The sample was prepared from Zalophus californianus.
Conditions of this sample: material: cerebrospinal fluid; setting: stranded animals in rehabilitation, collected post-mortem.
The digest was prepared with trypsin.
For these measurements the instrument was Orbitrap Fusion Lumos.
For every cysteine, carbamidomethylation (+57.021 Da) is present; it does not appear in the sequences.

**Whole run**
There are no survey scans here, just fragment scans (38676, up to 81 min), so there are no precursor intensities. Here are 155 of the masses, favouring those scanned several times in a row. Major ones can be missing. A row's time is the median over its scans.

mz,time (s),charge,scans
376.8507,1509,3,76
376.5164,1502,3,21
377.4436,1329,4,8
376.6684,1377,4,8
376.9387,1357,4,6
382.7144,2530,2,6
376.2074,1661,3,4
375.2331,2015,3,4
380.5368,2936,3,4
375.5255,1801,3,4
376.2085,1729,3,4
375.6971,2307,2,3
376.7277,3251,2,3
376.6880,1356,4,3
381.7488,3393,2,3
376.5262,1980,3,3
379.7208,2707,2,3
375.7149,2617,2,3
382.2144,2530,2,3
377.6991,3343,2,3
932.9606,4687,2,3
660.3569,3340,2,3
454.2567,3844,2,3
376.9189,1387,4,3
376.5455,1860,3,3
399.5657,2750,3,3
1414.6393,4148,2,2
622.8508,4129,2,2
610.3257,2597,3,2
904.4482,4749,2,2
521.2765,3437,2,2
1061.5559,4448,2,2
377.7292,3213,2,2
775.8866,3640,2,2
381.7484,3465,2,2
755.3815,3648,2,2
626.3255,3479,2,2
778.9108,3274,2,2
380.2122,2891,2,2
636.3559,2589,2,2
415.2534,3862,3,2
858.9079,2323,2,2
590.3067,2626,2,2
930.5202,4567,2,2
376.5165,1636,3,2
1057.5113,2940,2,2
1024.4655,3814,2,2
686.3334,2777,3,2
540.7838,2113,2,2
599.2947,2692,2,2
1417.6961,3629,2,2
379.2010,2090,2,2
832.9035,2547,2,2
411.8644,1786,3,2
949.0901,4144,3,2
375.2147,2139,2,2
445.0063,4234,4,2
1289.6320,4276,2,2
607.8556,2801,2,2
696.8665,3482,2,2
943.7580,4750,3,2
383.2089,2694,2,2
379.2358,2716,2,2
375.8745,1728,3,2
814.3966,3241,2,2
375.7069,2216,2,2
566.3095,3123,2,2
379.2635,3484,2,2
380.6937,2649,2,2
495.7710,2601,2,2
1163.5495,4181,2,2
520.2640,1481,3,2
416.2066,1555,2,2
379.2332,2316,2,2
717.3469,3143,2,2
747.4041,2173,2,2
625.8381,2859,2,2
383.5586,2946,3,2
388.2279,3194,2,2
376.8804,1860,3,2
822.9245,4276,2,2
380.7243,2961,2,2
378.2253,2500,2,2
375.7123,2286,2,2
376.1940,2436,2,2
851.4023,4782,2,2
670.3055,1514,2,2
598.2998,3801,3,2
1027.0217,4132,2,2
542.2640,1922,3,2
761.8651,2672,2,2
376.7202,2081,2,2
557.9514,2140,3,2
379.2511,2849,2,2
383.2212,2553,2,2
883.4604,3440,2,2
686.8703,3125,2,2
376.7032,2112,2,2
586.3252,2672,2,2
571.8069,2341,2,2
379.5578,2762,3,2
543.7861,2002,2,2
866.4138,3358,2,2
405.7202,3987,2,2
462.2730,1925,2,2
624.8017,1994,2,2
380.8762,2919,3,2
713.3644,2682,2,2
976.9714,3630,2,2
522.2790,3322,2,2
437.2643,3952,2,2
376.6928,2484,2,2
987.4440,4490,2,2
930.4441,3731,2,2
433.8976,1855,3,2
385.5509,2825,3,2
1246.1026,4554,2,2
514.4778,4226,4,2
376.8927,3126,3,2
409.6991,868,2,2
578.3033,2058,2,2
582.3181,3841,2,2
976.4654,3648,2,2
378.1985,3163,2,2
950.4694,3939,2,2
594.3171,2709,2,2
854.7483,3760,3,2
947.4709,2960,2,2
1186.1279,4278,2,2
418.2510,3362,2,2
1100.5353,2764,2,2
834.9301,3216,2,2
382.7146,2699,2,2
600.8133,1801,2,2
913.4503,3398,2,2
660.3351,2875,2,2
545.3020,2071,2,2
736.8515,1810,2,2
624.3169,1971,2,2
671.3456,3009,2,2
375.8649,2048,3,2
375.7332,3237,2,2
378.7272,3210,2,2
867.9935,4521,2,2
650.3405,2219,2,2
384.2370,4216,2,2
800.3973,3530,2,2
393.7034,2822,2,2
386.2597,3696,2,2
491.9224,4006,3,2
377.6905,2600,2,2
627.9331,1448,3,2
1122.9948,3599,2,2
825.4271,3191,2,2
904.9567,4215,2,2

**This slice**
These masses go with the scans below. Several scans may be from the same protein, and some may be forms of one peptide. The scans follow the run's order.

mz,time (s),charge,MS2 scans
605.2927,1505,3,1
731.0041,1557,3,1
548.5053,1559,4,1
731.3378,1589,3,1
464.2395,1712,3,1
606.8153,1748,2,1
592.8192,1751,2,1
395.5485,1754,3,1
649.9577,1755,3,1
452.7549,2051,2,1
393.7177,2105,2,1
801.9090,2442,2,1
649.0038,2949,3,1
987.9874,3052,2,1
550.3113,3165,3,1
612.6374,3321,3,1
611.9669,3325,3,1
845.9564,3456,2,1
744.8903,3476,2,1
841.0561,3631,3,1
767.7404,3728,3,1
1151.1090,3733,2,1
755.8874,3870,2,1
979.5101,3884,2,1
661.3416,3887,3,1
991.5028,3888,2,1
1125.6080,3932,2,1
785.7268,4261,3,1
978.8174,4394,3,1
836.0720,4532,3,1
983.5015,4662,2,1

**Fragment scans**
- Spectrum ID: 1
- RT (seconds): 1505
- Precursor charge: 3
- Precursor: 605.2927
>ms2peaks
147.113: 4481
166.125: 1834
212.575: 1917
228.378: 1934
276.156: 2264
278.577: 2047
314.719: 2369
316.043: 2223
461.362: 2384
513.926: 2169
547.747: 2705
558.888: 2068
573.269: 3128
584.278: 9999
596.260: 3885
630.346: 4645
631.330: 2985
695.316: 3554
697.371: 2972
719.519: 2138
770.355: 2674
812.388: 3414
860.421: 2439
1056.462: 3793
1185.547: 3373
Possible sequences:
#1 SRAPGDLDEDQPKEEK 90%
Fragment annotation: y1+ at 147.11, y2+ at 276.16, b6+ at 584.28, y5+ at 630.35, b7+ at 697.37, b8+ at 812.39, b10+ at 1056.46

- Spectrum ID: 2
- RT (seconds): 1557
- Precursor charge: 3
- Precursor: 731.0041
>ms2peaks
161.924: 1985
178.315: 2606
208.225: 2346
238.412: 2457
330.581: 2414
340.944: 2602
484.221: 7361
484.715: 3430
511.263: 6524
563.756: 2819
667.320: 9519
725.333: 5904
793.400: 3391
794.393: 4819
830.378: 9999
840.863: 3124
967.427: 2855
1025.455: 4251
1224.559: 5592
Possible sequences:
#1 RPGAEPGQEGSTGHYNQYSR 90%
Fragment annotation: y7++ at 484.22, b5+ at 511.26, y5+ at 667.32, precursor-NH3+++ at 725.33, b8+ at 793.40, y6+ at 830.38, y15++ at 840.86, y7+ at 967.43, b13+ at 1224.56

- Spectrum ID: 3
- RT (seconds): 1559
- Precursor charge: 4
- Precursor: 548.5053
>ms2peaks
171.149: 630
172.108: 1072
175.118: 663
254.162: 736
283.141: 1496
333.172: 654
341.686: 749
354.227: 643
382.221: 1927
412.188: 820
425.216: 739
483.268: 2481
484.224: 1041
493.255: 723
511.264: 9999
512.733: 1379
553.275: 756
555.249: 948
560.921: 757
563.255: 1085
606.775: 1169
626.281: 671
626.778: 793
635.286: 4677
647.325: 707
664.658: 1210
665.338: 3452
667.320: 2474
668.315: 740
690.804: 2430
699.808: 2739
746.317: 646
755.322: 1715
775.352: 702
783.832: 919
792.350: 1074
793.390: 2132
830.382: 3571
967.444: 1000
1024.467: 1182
The same neutral mass as scan 2, in a different charge state and at about the same time. Shared peaks include that scan's b5+, b8+, y5+, y6+, y7+ and y7++.
Possible sequences:
#1 RPGAEPGQEGSTGHYNQYSR 99%
Fragment annotation: y1+ at 175.12, b2+ at 254.16, internal PGQ at 283.14, b7++ at 333.17, a4+ at 354.23, b4+ at 382.22, y3+ at 425.22, a5+ at 483.27, y7++ at 484.22, b5-H2O+ at 493.26, b5+ at 511.26, y8++ at 512.73, y4+ at 553.28, y15+++ at 560.92, y9++ at 563.26, y10++ at 606.78, y11-H2O++ at 626.28, y11-NH3++ at 626.78, y11++ at 635.29, b7-H2O+ at 647.33, b7+ at 665.34, y5+ at 667.32, y12-H2O++ at 690.80, y12++ at 699.81, y13-NH3++ at 755.32, y14-NH3++ at 783.83, y14++ at 792.35, b8+ at 793.39, y6+ at 830.38, y7+ at 967.44, y8+ at 1024.47

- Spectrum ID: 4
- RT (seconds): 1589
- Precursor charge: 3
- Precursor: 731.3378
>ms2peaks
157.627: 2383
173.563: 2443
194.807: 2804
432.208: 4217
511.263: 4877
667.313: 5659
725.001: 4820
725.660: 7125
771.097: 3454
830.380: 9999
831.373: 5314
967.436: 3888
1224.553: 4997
Possible sequences:
#1 RPGAEPGQEGSTGHYNQYSR as its M+1 isotope 60%
Fragment annotation: b5+ at 511.26, y5+ at 667.31, precursor-H2O+++ at 725.00, y6+ at 830.38, y7+ at 967.44, b13+ at 1224.55

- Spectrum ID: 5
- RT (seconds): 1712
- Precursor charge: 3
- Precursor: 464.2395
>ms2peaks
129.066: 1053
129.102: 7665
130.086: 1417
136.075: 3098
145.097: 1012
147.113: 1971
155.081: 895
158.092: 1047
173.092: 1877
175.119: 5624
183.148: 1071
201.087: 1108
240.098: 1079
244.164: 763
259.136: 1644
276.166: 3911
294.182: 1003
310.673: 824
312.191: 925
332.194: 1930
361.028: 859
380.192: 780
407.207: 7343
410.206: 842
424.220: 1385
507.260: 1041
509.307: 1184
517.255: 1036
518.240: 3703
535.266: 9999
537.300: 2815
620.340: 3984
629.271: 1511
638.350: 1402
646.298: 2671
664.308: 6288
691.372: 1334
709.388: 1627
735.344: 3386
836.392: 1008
Possible sequences:
#1 ESKPLTAEQMTR 99%
Fragment annotation: y1-NH3+ at 158.09, b3++ at 173.09, y1+ at 175.12, internal AE at 201.09, y2-NH3+ at 259.14, y2+ at 276.17, internal PLT-H2O at 294.18, internal PLT at 312.19, y3+ at 407.21, b4-H2O+ at 424.22, y4-H2O+ at 517.26, y4-NH3+ at 518.24, y4+ at 535.27, b5-H2O+ at 537.30, b6-H2O+ at 638.35, y5-H2O+ at 646.30, y5+ at 664.31, b7-H2O+ at 709.39, y6+ at 735.34, y7+ at 836.39

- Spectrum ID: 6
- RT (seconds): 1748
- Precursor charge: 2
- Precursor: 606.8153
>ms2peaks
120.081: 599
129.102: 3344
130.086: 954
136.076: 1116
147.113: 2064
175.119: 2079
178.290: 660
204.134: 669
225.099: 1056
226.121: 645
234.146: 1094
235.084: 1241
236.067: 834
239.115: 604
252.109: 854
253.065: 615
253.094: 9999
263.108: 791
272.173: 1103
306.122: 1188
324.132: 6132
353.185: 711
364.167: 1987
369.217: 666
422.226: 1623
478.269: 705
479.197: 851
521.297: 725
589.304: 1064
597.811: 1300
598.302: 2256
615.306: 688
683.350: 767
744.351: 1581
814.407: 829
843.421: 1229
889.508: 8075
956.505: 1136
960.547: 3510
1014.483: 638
Possible sequences:
#1 DHAPSLAVSSTK 90%
Fragment annotation: y1-H2O+ at 129.10, y1-NH3+ at 130.09, y1+ at 147.11, a2+ at 225.10, b2-H2O+ at 235.08, b2+ at 253.09, b3-H2O+ at 306.12, b3+ at 324.13, internal APSL at 369.22, y4+ at 422.23, y5+ at 521.30, precursor-H2O++ at 597.81, precursor-NH3++ at 598.30, y9+ at 889.51, y10+ at 960.55

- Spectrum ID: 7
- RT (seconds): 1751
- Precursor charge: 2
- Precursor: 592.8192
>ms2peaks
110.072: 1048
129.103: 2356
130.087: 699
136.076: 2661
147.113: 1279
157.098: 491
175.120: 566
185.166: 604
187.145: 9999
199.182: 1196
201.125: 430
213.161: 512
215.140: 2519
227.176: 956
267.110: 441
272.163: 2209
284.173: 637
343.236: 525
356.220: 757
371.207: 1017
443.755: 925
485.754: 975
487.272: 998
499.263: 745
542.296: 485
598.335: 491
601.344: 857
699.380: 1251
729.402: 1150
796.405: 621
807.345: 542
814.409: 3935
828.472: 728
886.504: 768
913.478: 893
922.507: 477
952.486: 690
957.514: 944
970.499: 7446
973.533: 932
Possible sequences:
#1 TLGVDTVQSHK 99%
Fragment annotation: imm H at 110.07, y1-H2O+ at 129.10, y1-NH3+ at 130.09, y1+ at 147.11, internal GV at 157.10, a2+ at 187.15, internal TV at 201.13, b2+ at 215.14, b3+ at 272.16, y2+ at 284.17, y3+ at 371.21, y9++ at 485.75, y4+ at 499.26, y10++ at 542.30, y5+ at 598.34, y6+ at 699.38, y7+ at 814.41, y8+ at 913.48, y9-H2O+ at 952.49, y9+ at 970.50
Probable co-eluting peptide: LLEVQGSRPGK, charge 2, m/z 592.35; its peaks: b2+ at 227.18, b3+ at 356.22, y6+ at 601.34, y7+ at 729.40, y8+ at 828.47, y9+ at 957.51

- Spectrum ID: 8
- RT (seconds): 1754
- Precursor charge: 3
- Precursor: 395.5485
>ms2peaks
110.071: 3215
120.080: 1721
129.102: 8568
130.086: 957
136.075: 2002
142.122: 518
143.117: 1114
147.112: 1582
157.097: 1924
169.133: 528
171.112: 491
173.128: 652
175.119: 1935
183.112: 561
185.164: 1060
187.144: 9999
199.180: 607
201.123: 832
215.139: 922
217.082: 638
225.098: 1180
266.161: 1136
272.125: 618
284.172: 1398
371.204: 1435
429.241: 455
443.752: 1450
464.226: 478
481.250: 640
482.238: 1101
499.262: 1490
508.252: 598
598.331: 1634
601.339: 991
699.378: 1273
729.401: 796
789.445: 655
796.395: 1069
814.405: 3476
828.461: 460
The same neutral mass as scan 7, in a different charge state and at about the same time. Recurring here: scan 7's b2+, y1+, y2+, y3+, y4+, y5+, y6+ and y7+.
Possible sequences:
#1 TLGVDTVQSHK 99%
Fragment annotation: imm H at 110.07, y1-H2O+ at 129.10, y1-NH3+ at 130.09, internal LG-CO at 143.12, y1+ at 147.11, internal GV at 157.10, internal LG at 171.11, internal TV-CO at 173.13, internal TV-H2O at 183.11, a2+ at 187.14, internal TV at 201.12, b2+ at 215.14, internal DT at 217.08, internal SH at 225.10, y2-H2O+ at 266.16, internal GVD at 272.13, y2+ at 284.17, y3+ at 371.20, y4-H2O+ at 481.25, y4-NH3+ at 482.24, y4+ at 499.26, y5+ at 598.33, y6+ at 699.38, y7-H2O+ at 796.40, y7+ at 814.41

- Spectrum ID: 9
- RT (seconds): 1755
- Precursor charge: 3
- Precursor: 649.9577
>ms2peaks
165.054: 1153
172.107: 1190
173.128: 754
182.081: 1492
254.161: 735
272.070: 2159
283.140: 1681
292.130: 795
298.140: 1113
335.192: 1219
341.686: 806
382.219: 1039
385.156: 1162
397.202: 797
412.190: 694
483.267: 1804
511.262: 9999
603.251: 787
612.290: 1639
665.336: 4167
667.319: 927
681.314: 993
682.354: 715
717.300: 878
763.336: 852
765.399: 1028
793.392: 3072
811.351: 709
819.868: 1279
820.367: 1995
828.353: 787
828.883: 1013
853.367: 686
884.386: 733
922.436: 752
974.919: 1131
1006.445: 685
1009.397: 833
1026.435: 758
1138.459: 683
Against scan 3, the neutral mass is about 243.14 Da lighter. Shared peaks include that scan's b2+, b4+, b5+, b7+ and b8+. Shifted by that mass: that scan's y3+ to 182.08 (y1+ here).
Possible sequences:
#1 RPGAEPGQEGSTGHYNQY 99%
Fragment annotation: y1+ at 182.08, b2+ at 254.16, internal PGQ at 283.14, y2-H2O+ at 292.13, internal AEP at 298.14, b4+ at 382.22, b8++ at 397.20, a5+ at 483.27, b5+ at 511.26, b7+ at 665.34, b14++ at 681.31, a8+ at 765.40, b8+ at 793.39, b16-NH3++ at 811.35, b16++ at 819.87, b16++ isotope at 820.37, b9+ at 922.44, y9-NH3+ at 1009.40, y9+ at 1026.44

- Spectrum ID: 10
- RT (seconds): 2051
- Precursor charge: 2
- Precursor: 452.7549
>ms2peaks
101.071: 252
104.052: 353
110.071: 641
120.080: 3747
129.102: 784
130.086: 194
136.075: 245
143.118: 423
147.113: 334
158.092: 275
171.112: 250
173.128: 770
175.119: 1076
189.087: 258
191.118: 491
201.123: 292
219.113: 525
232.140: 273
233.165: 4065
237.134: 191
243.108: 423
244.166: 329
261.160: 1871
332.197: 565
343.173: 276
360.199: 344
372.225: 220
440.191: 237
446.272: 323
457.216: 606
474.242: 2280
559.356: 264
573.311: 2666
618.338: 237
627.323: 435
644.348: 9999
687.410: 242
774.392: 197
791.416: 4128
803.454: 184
Possible sequences:
#1 IFAVNQGR 99%
Fragment annotation: imm Q at 101.07, imm F at 120.08, internal AV-CO at 143.12, y1-NH3+ at 158.09, internal AV at 171.11, y1+ at 175.12, internal FA-CO at 191.12, internal FA at 219.11, y2+ at 232.14, a2+ at 233.17, internal NQ at 243.11, b2+ at 261.16, b3+ at 332.20, y3-NH3+ at 343.17, y3+ at 360.20, y4-NH3+ at 457.22, y4+ at 474.24, y5+ at 573.31, y6-NH3+ at 627.32, y6+ at 644.35, y7-NH3+ at 774.39, y7+ at 791.42

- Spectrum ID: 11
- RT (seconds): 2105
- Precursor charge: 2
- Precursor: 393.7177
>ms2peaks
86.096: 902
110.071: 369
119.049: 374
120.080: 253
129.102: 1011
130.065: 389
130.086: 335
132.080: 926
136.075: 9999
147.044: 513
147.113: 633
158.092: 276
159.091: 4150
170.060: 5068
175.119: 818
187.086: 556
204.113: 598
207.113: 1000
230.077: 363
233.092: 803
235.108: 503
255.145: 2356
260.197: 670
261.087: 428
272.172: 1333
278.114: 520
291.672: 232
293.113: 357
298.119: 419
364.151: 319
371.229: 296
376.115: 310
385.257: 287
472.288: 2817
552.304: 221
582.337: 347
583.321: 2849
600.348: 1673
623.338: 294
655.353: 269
Possible sequences:
#1 WGTGLPR 80%
Fragment annotation: imm L/I at 86.10, y1-NH3+ at 158.09, imm W at 159.09, y1+ at 175.12, y2-NH3+ at 255.15, y2+ at 272.17, y6-H2O++ at 291.67, y3+ at 385.26, y6-H2O+ at 582.34, y6-NH3+ at 583.32, y6+ at 600.35

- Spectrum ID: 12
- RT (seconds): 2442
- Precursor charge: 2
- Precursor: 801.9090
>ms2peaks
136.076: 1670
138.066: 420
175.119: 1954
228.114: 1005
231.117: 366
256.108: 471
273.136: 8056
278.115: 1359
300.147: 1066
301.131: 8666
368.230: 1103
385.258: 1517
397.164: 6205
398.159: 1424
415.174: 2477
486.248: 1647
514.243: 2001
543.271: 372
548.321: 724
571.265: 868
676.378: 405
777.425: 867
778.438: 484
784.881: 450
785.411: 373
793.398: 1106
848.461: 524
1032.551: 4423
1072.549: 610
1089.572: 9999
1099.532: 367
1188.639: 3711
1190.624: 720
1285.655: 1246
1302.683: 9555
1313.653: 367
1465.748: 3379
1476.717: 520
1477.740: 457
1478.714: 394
Possible sequences:
#1 HYNVGPSATQYPLR 99%
Fragment annotation: imm Y at 136.08, y1+ at 175.12, a2+ at 273.14, internal YN at 278.12, b2+ at 301.13, y3-NH3+ at 368.23, y3+ at 385.26, b3-H2O+ at 397.16, b3+ at 415.17, a4+ at 486.25, b4+ at 514.24, a5+ at 543.27, y4+ at 548.32, b5+ at 571.27, y5+ at 676.38, y6+ at 777.43, precursor-NH3++ at 793.40, y7+ at 848.46, y9+ at 1032.55, y10-NH3+ at 1072.55, y10+ at 1089.57, y11+ at 1188.64, y12-NH3+ at 1285.66, y12+ at 1302.68, y13+ at 1465.75

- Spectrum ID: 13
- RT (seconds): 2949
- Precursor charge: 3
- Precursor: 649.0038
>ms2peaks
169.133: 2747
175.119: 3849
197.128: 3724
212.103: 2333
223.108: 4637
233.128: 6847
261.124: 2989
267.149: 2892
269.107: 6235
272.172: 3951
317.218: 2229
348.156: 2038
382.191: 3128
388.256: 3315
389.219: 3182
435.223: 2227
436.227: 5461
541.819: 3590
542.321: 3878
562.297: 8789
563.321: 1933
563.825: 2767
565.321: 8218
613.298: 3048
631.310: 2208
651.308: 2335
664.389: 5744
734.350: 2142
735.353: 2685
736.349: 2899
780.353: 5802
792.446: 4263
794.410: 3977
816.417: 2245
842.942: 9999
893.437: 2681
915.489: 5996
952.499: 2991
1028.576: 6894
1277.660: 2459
Possible sequences:
#1 PYPPNVNEEIQVGHVPR 99%
Fragment annotation: y1+ at 175.12, a2+ at 233.13, b2+ at 261.12, y2+ at 272.17, y15+++ at 562.30, y5+ at 565.32, b6-NH3+ at 651.31, y6+ at 664.39, y7+ at 792.45, y14++ at 794.41, y15++ at 842.94, y11+ at 1277.66

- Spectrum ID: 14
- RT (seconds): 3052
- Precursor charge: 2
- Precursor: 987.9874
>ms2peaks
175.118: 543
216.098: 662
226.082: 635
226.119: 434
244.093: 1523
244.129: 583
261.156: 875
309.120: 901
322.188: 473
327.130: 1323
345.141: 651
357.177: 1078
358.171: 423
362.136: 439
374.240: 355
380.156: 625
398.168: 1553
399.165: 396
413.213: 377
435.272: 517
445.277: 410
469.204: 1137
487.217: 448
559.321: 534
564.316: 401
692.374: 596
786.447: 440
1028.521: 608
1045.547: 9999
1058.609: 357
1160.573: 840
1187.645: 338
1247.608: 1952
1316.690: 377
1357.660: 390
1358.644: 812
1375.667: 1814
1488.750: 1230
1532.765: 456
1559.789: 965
Possible sequences:
#1 ENTAALQSDPQQQELFR 99%
Fragment annotation: y1+ at 175.12, a2+ at 216.10, b2-H2O+ at 226.08, internal PQ at 226.12, b2+ at 244.09, internal TAA at 244.13, y2+ at 322.19, b3-H2O+ at 327.13, b3+ at 345.14, internal NTAA at 358.17, b4-H2O+ at 398.17, y3+ at 435.27, b5-H2O+ at 469.20, b5+ at 487.22, y4+ at 564.32, y5+ at 692.37, y8-NH3+ at 1028.52, y8+ at 1045.55, y9+ at 1160.57, y10+ at 1247.61, y11-H2O+ at 1357.66, y11-NH3+ at 1358.64, y11+ at 1375.67, y12+ at 1488.75, y13+ at 1559.79

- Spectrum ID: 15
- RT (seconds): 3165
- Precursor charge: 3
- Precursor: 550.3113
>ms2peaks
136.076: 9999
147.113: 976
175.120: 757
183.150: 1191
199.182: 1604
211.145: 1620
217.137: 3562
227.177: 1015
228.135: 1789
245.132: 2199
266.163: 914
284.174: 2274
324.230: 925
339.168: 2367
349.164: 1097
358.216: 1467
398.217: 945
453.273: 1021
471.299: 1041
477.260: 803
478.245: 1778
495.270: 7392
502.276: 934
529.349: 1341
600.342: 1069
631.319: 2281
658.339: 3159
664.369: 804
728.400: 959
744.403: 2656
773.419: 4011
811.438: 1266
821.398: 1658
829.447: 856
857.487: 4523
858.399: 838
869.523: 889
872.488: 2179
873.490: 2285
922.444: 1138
Possible sequences: unassigned
Part of the spectrum fits: FPLIEQTYYPNHK, charge 3, m/z 550.62; its peaks: y1+ at 147.11, y2+ at 284.17, y3+ at 398.22, b4+ at 471.30, y4+ at 495.27, b5+ at 600.34, b6+ at 728.40, y6+ at 821.40, b7+ at 829.45, y7+ at 922.44

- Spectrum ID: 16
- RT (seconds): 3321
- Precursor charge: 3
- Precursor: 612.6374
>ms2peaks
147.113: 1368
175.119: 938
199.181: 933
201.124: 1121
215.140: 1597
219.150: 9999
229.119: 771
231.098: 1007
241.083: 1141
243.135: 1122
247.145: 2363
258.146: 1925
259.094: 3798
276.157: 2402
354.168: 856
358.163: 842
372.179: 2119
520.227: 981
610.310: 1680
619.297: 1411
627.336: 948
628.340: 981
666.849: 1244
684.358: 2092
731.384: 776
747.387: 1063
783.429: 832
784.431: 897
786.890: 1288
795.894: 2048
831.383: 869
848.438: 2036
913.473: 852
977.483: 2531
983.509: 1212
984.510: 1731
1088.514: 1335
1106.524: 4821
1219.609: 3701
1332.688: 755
Possible sequences:
#1 STTTTDMIAEVGPAFHR as its M+2 isotope 90%
Fragment annotation: y1+ at 175.12, y5-NH3+ at 610.31, y5+ at 627.34, y5+ isotope at 628.34, y6+ at 684.36, y7+ at 783.43, y7+ isotope at 784.43, y9+ at 983.51, y9+ isotope at 984.51

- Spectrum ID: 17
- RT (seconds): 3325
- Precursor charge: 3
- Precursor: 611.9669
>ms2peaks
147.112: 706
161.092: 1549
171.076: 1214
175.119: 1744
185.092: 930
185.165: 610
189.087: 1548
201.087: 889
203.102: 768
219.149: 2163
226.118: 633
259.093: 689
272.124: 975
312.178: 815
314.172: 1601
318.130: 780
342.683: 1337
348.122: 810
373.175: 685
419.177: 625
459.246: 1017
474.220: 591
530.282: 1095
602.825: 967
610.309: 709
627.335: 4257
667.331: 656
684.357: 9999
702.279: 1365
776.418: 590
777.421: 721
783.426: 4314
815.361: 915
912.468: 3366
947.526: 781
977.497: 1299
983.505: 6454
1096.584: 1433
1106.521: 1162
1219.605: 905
Possible sequences:
#1 STTTTDMIAEVGPAFHR 99%
Fragment annotation: a2+ at 161.09, b2-H2O+ at 171.08, y1+ at 175.12, internal TT-H2O at 185.09, b2+ at 189.09, internal AE at 201.09, internal TT at 203.10, internal GPA at 226.12, b3-H2O+ at 272.12, y2+ at 312.18, y5++ at 314.17, internal TTD at 318.13, y6++ at 342.68, internal TDM at 348.12, b4-H2O+ at 373.18, internal TTTD at 419.18, y3+ at 459.25, b5-H2O+ at 474.22, y4+ at 530.28, y5-NH3+ at 610.31, y5+ at 627.34, y6-NH3+ at 667.33, y6+ at 684.36, y7+ at 783.43, y8+ at 912.47, y9+ at 983.51, y10+ at 1096.58

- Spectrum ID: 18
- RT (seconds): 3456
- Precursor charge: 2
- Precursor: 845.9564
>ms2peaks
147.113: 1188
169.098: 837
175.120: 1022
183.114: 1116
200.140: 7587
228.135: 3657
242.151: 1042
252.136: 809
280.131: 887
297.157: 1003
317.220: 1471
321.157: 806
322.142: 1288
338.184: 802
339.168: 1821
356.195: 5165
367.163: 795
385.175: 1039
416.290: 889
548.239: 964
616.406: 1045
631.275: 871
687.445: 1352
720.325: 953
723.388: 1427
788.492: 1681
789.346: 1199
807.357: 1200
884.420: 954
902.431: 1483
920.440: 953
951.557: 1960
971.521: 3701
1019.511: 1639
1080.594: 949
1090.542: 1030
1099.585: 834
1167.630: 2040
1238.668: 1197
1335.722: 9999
Possible sequences:
#1 NLQPASEYTASLVAVK 99%
Fragment annotation: y1+ at 147.11, internal PA at 169.10, a2+ at 200.14, b2+ at 228.14, internal LQ at 242.15, internal QPA at 297.16, y3+ at 317.22, b3-H2O+ at 338.18, b3-NH3+ at 339.17, b3+ at 356.20, internal PASE at 385.18, y4+ at 416.29, internal PASEY at 548.24, y6+ at 616.41, y7+ at 687.45, y14-H2O++ at 723.39, y8+ at 788.49, y9+ at 951.56, y10+ at 1080.59, y11+ at 1167.63, y12+ at 1238.67, y13+ at 1335.72

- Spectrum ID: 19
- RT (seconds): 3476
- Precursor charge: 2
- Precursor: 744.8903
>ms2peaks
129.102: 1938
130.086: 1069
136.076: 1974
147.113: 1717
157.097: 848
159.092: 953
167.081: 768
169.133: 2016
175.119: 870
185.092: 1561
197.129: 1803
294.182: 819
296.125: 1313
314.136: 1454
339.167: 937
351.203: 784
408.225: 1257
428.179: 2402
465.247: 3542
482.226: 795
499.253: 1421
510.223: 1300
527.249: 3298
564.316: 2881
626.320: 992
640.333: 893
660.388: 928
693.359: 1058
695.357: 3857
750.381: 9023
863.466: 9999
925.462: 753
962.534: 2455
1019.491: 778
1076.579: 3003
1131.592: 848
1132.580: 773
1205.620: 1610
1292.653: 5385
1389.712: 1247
Possible sequences:
#1 VPSENVLGEVGGGFK 99%
Fragment annotation: y1-H2O+ at 129.10, y1-NH3+ at 130.09, y1+ at 147.11, internal VG at 157.10, internal PS-H2O at 167.08, a2+ at 169.13, internal PS at 185.09, b2+ at 197.13, y2+ at 294.18, internal PSE-H2O at 296.13, internal PSE at 314.14, y3+ at 351.20, y4+ at 408.23, internal PSEN at 428.18, y5+ at 465.25, a5+ at 499.25, b5-NH3+ at 510.22, b5+ at 527.25, y6+ at 564.32, b6+ at 626.32, internal PSENVL at 640.33, y7+ at 693.36, y14++ at 695.36, y8+ at 750.38, y9+ at 863.47, b9+ at 925.46, y10+ at 962.53, y11+ at 1076.58, y12+ at 1205.62, y13+ at 1292.65, y14+ at 1389.71

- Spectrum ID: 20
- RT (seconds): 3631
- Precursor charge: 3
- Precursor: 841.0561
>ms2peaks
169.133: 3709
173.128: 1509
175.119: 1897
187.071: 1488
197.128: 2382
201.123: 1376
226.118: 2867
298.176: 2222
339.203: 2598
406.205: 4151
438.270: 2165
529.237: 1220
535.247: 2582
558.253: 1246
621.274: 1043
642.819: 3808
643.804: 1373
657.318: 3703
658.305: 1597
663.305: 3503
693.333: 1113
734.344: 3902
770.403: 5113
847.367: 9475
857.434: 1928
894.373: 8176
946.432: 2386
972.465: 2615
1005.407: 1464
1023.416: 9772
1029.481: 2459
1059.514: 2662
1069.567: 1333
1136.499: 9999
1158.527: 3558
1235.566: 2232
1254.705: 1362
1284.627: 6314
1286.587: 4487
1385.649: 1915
Possible sequences:
#1 KGEQDVLSDGEQVLECAQEGSSR 99%
Fragment annotation: y1+ at 175.12, internal GE at 187.07, y4+ at 406.21, y5+ at 535.25, b5+ at 558.25, b12++ at 643.80, b6+ at 657.32, y6+ at 663.31, b13++ at 693.33, y7+ at 734.34, b7+ at 770.40, b8+ at 857.43, y8+ at 894.37, b9+ at 972.47, y9-H2O+ at 1005.41, y9+ at 1023.42, b10+ at 1029.48, y10+ at 1136.50, b11+ at 1158.53, y11+ at 1235.57, b12+ at 1286.59, b13+ at 1385.65
Probable co-eluting peptide: SLPVPQLVPETEDEK, charge 2, m/z 840.94; its peaks: b2+ at 201.12, b3+ at 298.18, y5+ at 621.27, y7+ at 847.37, y8+ at 946.43, y9+ at 1059.51, y11+ at 1284.63

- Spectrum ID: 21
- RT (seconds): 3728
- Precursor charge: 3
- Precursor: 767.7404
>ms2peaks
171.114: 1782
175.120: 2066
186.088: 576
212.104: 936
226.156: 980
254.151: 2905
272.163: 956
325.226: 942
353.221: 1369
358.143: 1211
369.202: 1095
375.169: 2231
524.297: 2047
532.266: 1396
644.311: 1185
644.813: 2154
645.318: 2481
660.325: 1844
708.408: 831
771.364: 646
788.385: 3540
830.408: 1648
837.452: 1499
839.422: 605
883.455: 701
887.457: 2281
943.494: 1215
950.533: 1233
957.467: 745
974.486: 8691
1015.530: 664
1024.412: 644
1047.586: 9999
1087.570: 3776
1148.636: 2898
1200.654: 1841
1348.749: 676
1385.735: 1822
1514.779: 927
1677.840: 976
Possible sequences:
#1 GLTPGVVYEGQLISVQQYGHR 99%
Fragment annotation: b2+ at 171.11, y1+ at 175.12, internal GQ at 186.09, b3-H2O+ at 254.15, b3+ at 272.16, internal PGVV at 353.22, y3+ at 369.20, y4+ at 532.27, y5+ at 660.33, y6-NH3+ at 771.36, y6+ at 788.39, y14++ at 839.42, y7+ at 887.46, y8-NH3+ at 957.47, y8+ at 974.49, y18++ at 1015.53, y9+ at 1087.57, y10+ at 1200.65, y12+ at 1385.74, y13+ at 1514.78, y14+ at 1677.84

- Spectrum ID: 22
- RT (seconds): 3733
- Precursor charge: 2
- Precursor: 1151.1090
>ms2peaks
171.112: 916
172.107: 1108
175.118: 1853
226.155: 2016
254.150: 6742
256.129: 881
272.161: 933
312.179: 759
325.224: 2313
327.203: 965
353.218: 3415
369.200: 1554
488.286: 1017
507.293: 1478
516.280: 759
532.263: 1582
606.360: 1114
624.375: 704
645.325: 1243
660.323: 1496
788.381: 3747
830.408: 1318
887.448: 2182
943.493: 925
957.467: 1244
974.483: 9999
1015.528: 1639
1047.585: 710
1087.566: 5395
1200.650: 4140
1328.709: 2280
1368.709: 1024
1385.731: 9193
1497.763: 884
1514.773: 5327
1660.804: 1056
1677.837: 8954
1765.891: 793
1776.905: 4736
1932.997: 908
The same neutral mass as scan 21, in a different charge state and at about the same time. Shared peaks include scan 21's y7+, y8+, y9+, y10+, y12+, y13+, y14+ and y18++.
Possible sequences:
#1 GLTPGVVYEGQLISVQQYGHR 99%
Fragment annotation: b2+ at 171.11, y1+ at 175.12, b3-H2O+ at 254.15, internal TPG at 256.13, b3+ at 272.16, y2+ at 312.18, internal PGVV at 353.22, y3+ at 369.20, b6-H2O+ at 507.29, internal PGVVY at 516.28, y4+ at 532.26, b7-H2O+ at 606.36, b7+ at 624.38, internal PGVVYE at 645.33, y5+ at 660.32, y6+ at 788.38, y7+ at 887.45, y8+ at 974.48, y18++ at 1015.53, y9+ at 1087.57, y10+ at 1200.65, y11+ at 1328.71, y12-NH3+ at 1368.71, y12+ at 1385.73, y13+ at 1514.77, y14-NH3+ at 1660.80, y14+ at 1677.84, y15+ at 1776.91, b18+ at 1933.00

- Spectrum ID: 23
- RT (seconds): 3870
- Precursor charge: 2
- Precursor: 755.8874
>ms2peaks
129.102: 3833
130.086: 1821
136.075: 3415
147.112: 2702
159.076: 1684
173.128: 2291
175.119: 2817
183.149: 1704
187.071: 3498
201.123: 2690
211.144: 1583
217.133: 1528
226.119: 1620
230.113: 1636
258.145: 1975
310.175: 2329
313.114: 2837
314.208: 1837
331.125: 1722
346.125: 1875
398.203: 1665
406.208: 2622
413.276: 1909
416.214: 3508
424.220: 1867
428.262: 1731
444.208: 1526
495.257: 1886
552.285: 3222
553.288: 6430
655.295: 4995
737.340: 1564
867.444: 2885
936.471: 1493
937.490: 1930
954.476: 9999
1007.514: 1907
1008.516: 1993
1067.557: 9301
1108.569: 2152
Possible sequences:
#1 GESGIISLVSEEYK 99%
Fragment annotation: y1-H2O+ at 129.10, y1-NH3+ at 130.09, imm Y at 136.08, y1+ at 147.11, a2+ at 159.08, internal IS-CO at 173.13, b2+ at 187.07, internal IS at 201.12, internal SGI at 258.15, y2+ at 310.18, b4-H2O+ at 313.11, internal IIS at 314.21, b4+ at 331.13, internal SEE at 346.13, internal ISLV at 413.28, a5+ at 416.21, b5+ at 444.21, y5+ at 655.30, y6-NH3+ at 737.34, y7+ at 867.44, y8-H2O+ at 936.47, y8+ at 954.48, y9+ at 1067.56

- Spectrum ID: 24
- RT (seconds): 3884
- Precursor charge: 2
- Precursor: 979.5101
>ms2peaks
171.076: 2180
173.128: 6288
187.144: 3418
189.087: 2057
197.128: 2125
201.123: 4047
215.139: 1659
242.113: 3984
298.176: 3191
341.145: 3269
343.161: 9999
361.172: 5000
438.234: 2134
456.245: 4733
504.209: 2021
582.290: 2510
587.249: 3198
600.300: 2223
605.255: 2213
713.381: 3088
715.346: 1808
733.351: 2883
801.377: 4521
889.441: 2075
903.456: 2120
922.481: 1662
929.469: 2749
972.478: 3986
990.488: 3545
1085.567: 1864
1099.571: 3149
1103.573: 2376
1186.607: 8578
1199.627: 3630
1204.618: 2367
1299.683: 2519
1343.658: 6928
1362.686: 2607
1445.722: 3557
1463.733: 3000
Possible sequences:
#1 STATISGLKPGADYTITVY 90%
Fragment annotation: b2-H2O+ at 171.08, b2+ at 189.09, b3-H2O+ at 242.11, internal PGAD at 341.15, b4-H2O+ at 343.16, b4+ at 361.17, b5-H2O+ at 456.25, internal PGADY at 504.21, b7-H2O+ at 600.30, internal PGADYT at 605.26, b8-H2O+ at 713.38, b13+ at 1199.63, b14+ at 1362.69, b15-H2O+ at 1445.72, b15+ at 1463.73

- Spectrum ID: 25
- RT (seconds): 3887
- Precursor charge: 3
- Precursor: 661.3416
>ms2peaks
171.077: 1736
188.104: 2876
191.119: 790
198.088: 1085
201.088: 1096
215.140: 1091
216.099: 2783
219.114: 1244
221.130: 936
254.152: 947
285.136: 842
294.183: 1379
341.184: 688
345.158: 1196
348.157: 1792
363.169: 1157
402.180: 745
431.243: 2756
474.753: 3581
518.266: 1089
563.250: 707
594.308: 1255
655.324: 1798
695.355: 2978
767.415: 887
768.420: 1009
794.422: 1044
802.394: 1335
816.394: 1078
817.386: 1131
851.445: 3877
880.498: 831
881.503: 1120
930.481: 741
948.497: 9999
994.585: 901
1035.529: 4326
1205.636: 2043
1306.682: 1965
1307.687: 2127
Possible sequences:
#1 NTFAEITGLSPGVTYHFK 99%
Fragment annotation: a2+ at 188.10, internal FA-CO at 191.12, b2-H2O+ at 198.09, internal AE at 201.09, internal IT at 215.14, b2+ at 216.10, internal FA at 219.11, internal PGV at 254.15, internal HF at 285.14, y2+ at 294.18, internal SPGV at 341.18, b3-H2O+ at 345.16, internal FAE at 348.16, b3+ at 363.17, internal TYH at 402.18, y3+ at 431.24, y8++ at 474.75, y9++ at 518.27, b5+ at 563.25, y4+ at 594.31, internal PGVTYH at 655.32, y5+ at 695.36, y6+ at 794.42, b8-H2O+ at 816.39, y7+ at 851.45, y8-H2O+ at 930.48, y8+ at 948.50, y9+ at 1035.53, y11+ at 1205.64, y12+ at 1306.68, y12+ isotope at 1307.69

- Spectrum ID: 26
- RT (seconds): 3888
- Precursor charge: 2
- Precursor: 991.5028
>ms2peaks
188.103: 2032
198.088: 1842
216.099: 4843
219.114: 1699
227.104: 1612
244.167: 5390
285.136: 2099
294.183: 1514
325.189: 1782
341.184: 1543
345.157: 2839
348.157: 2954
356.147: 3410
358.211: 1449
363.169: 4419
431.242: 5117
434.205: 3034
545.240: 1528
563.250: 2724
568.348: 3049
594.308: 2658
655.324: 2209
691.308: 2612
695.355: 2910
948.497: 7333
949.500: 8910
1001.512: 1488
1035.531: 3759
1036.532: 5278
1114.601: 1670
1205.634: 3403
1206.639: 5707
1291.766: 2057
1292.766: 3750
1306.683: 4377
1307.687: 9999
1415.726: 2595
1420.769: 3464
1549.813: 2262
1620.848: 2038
The same neutral mass as scan 25, at another charge and at about the same time. The peaks in common include that scan's y2+, y3+, y4+, y5+, y8+, y9+, y11+ and y12+.
Possible sequences:
#1 NTFAEITGLSPGVTYHFK 90%
Fragment annotation: a2+ at 188.10, b2-H2O+ at 198.09, b2+ at 216.10, internal FA at 219.11, internal HF at 285.14, y2+ at 294.18, internal SPGV at 341.18, b3-H2O+ at 345.16, internal FAE at 348.16, b3+ at 363.17, y3+ at 431.24, b4+ at 434.21, b5-H2O+ at 545.24, b5+ at 563.25, y4+ at 594.31, internal PGVTYH at 655.32, y5+ at 695.36, y8+ at 948.50, y9+ at 1035.53, y11+ at 1205.63, y12+ at 1306.68

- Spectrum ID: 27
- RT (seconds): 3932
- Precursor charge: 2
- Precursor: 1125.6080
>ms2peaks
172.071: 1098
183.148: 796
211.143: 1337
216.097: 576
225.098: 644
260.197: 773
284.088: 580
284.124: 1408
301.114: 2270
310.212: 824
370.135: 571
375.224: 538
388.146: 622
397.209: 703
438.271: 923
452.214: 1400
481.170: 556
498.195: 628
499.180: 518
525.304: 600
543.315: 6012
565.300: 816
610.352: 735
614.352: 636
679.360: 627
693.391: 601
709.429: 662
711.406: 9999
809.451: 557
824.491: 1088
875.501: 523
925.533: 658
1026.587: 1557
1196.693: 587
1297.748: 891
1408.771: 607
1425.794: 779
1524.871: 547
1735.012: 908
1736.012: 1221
Possible sequences:
#1 NGESQPLVQTAVTTIPAPADLK 99%
Fragment annotation: b2+ at 172.07, internal PL-CO at 183.15, internal PL at 211.14, internal SQ at 216.10, y2+ at 260.20, b3-NH3+ at 284.09, internal PAD at 284.12, b3+ at 301.11, internal PLV at 310.21, b4-H2O+ at 370.14, y3+ at 375.22, b4+ at 388.15, internal PADL at 397.21, internal QPLV at 438.27, internal PAPAD at 452.21, b5-H2O+ at 498.20, b5-NH3+ at 499.18, y5-H2O+ at 525.30, y5+ at 543.32, internal PAPADL at 565.30, internal PLVQTA at 610.35, y6+ at 614.35, y7-H2O+ at 693.39, y7+ at 711.41, y8+ at 824.49, y9+ at 925.53, y10+ at 1026.59, y12+ at 1196.69, y13+ at 1297.75, y14-NH3+ at 1408.77, y14+ at 1425.79, y15+ at 1524.87, y17+ at 1735.01, y17+ isotope at 1736.01

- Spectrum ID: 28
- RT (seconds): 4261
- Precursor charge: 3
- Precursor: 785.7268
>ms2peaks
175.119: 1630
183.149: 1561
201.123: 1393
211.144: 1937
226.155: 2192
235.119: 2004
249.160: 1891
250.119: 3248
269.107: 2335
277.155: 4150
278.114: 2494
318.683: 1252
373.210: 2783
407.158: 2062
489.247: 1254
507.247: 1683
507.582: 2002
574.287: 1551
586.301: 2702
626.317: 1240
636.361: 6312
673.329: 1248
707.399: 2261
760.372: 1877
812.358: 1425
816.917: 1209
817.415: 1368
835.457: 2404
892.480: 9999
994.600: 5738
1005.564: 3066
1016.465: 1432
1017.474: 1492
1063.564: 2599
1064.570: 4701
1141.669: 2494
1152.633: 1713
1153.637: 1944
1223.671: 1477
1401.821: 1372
Possible sequences:
#1 ATESTGVDELEAFLGGAAPGGHLR 90%
Fragment annotation: y1+ at 175.12, y6++ at 318.68, y6+ at 636.36, y7+ at 707.40, y9+ at 835.46, y10+ at 892.48, y11+ at 1005.56, y12+ at 1152.63, y12+ isotope at 1153.64, y13+ at 1223.67

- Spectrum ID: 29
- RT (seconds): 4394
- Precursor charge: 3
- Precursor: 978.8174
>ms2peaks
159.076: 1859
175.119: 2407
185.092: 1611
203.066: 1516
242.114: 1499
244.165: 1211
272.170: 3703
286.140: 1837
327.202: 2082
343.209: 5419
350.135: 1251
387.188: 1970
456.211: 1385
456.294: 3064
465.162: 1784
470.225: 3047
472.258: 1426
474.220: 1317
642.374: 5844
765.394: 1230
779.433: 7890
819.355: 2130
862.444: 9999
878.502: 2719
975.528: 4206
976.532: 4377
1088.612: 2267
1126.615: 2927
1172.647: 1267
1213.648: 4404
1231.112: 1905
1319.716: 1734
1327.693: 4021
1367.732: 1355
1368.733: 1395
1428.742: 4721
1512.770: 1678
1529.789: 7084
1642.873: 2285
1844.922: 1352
Possible sequences:
#1 TGLDSPSGIDFSDITTNSFTVHWIAPR 99%
Fragment annotation: b2+ at 159.08, y1+ at 175.12, internal SP at 185.09, internal DS at 203.07, internal PSG at 242.11, a3+ at 244.17, y2+ at 272.17, internal GLD at 286.14, y3+ at 343.21, internal DFS at 350.14, b4+ at 387.19, b5-H2O+ at 456.21, y4+ at 456.29, internal DFSD at 465.16, internal PSGID at 470.23, b5+ at 474.22, y5+ at 642.37, y13++ at 765.39, y6+ at 779.43, y7+ at 878.50, y9+ at 1126.62, y10+ at 1213.65, y22++ at 1231.11, y11+ at 1327.69, y12+ at 1428.74, y13-NH3+ at 1512.77, y13+ at 1529.79, y14+ at 1642.87, y16+ at 1844.92

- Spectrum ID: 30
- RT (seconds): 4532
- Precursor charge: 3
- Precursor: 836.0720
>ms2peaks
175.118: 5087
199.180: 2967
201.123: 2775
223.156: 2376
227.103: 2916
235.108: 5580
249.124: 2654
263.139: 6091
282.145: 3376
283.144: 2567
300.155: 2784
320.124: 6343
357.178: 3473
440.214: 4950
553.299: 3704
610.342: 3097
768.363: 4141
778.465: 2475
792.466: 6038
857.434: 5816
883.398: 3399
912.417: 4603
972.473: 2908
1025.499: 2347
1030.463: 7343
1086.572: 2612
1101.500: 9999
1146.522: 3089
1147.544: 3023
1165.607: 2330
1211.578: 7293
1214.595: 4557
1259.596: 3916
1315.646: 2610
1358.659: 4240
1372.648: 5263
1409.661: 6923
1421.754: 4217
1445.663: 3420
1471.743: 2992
Possible sequences:
#1 DGFVMGEGAAVLVLEEYDHAVQR as its M+1 isotope 90%
Fragment annotation: y1+ at 175.12, b3+ at 320.12, y5+ at 610.34, y9+ at 1146.52, b12+ at 1147.54, y10+ at 1259.60, y11+ at 1358.66, y12+ at 1471.74

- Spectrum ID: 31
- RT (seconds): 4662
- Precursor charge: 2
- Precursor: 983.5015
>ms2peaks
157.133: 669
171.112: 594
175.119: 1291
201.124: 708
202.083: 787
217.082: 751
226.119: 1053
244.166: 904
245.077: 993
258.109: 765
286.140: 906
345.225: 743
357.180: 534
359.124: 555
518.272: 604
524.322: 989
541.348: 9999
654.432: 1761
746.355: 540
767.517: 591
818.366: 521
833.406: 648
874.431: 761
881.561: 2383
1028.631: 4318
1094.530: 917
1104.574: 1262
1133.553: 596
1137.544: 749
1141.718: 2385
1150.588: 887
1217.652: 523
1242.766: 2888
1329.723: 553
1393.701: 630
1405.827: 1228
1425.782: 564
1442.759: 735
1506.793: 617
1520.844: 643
Possible sequences:
#1 DENSDYTLFNLIPVGLR 99%
Fragment annotation: internal GL at 171.11, y1+ at 175.12, internal NS at 202.08, a2+ at 217.08, b2+ at 245.08, y3+ at 345.23, b3+ at 359.12, y5-NH3+ at 524.32, y5+ at 541.35, y6+ at 654.43, y7+ at 767.52, y8+ at 881.56, y9+ at 1028.63, y10+ at 1141.72, y11+ at 1242.77, y12+ at 1405.83, y13+ at 1520.84

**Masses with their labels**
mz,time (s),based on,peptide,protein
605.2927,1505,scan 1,SRAPGDLDEDQPKEEK,LTBP1
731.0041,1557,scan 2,RPGAEPGQEGSTGHYNQYSR,FN1
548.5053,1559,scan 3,RPGAEPGQEGSTGHYNQYSR,FN1
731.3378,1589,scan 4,RPGAEPGQEGSTGHYNQYSR as its M+1 isotope (uncertain),"FN1, if the peptide is right"
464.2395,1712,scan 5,ESKPLTAEQMTR,FN1
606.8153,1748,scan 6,DHAPSLAVSSTK,OXSM
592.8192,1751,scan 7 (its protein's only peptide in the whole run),TLGVDTVQSHK,DHRS7 (rests on one peptide)
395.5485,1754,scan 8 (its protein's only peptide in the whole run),TLGVDTVQSHK,DHRS7 (rests on one peptide)
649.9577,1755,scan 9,RPGAEPGQEGSTGHYNQY,FN1
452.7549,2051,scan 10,IFAVNQGR,FN1
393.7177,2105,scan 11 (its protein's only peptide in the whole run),WGTGLPR (uncertain),"CAPN10, if the peptide is right (rests on one peptide)"
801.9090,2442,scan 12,HYNVGPSATQYPLR,FN1
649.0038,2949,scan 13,PYPPNVNEEIQVGHVPR,FN1
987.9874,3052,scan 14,ENTAALQSDPQQQELFR,ACADVL
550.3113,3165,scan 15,unknown,-
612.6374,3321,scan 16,STTTTDMIAEVGPAFHR as its M+2 isotope,NAXD
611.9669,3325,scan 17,STTTTDMIAEVGPAFHR,NAXD
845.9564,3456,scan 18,NLQPASEYTASLVAVK,FN1
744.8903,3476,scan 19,VPSENVLGEVGGGFK,ACADVL
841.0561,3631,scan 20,KGEQDVLSDGEQVLECAQEGSSR,NAXD
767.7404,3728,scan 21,GLTPGVVYEGQLISVQQYGHR,FN1
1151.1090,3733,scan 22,GLTPGVVYEGQLISVQQYGHR,FN1
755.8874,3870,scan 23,GESGIISLVSEEYK,OXSM
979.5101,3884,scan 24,STATISGLKPGADYTITVY,FN1
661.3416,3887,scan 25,NTFAEITGLSPGVTYHFK,FN1
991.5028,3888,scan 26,NTFAEITGLSPGVTYHFK,FN1
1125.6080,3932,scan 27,NGESQPLVQTAVTTIPAPADLK,a variant or close relative of FN1
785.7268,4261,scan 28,ATESTGVDELEAFLGGAAPGGHLR,RABL6
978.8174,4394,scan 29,TGLDSPSGIDFSDITTNSFTVHWIAPR,FN1
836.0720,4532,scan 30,DGFVMGEGAAVLVLEEYDHAVQR as its M+1 isotope,OXSM
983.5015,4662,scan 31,DENSDYTLFNLIPVGLR,FGF12

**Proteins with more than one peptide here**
- Scans 2, 3, 5, 9, 10, 12, 13, 18, 21, 22, 24, 25, 26, 27 and 29: 12 peptides of Fibronectin (FN1, A0A6J2CPG5) or of its close relatives. Scan 4 may belong here too.
- Scans 6, 23 and 30: 3 peptides of 3-oxoacyl-[acyl-carrier-protein] synthase, mitochondrial (OXSM, A0A6J2C994). These scans cover residues 69-82, 272-294 and 369-380 of its 459 residues.
- Scans 14 and 19: 2 peptides of Very long-chain specific acyl-CoA dehydrogenase, mitochondrial (ACADVL, A0A6P9FHE8). These scans cover residues 351-365 and 709-725 of its 748 residues.
- Scans 16, 17 and 20: 2 peptides of ATP-dependent (S)-NAD(P)H-hydrate dehydratase (NAXD, A0A6J2CM13). These scans cover residues 269-291 and 350-366 of its 370 residues.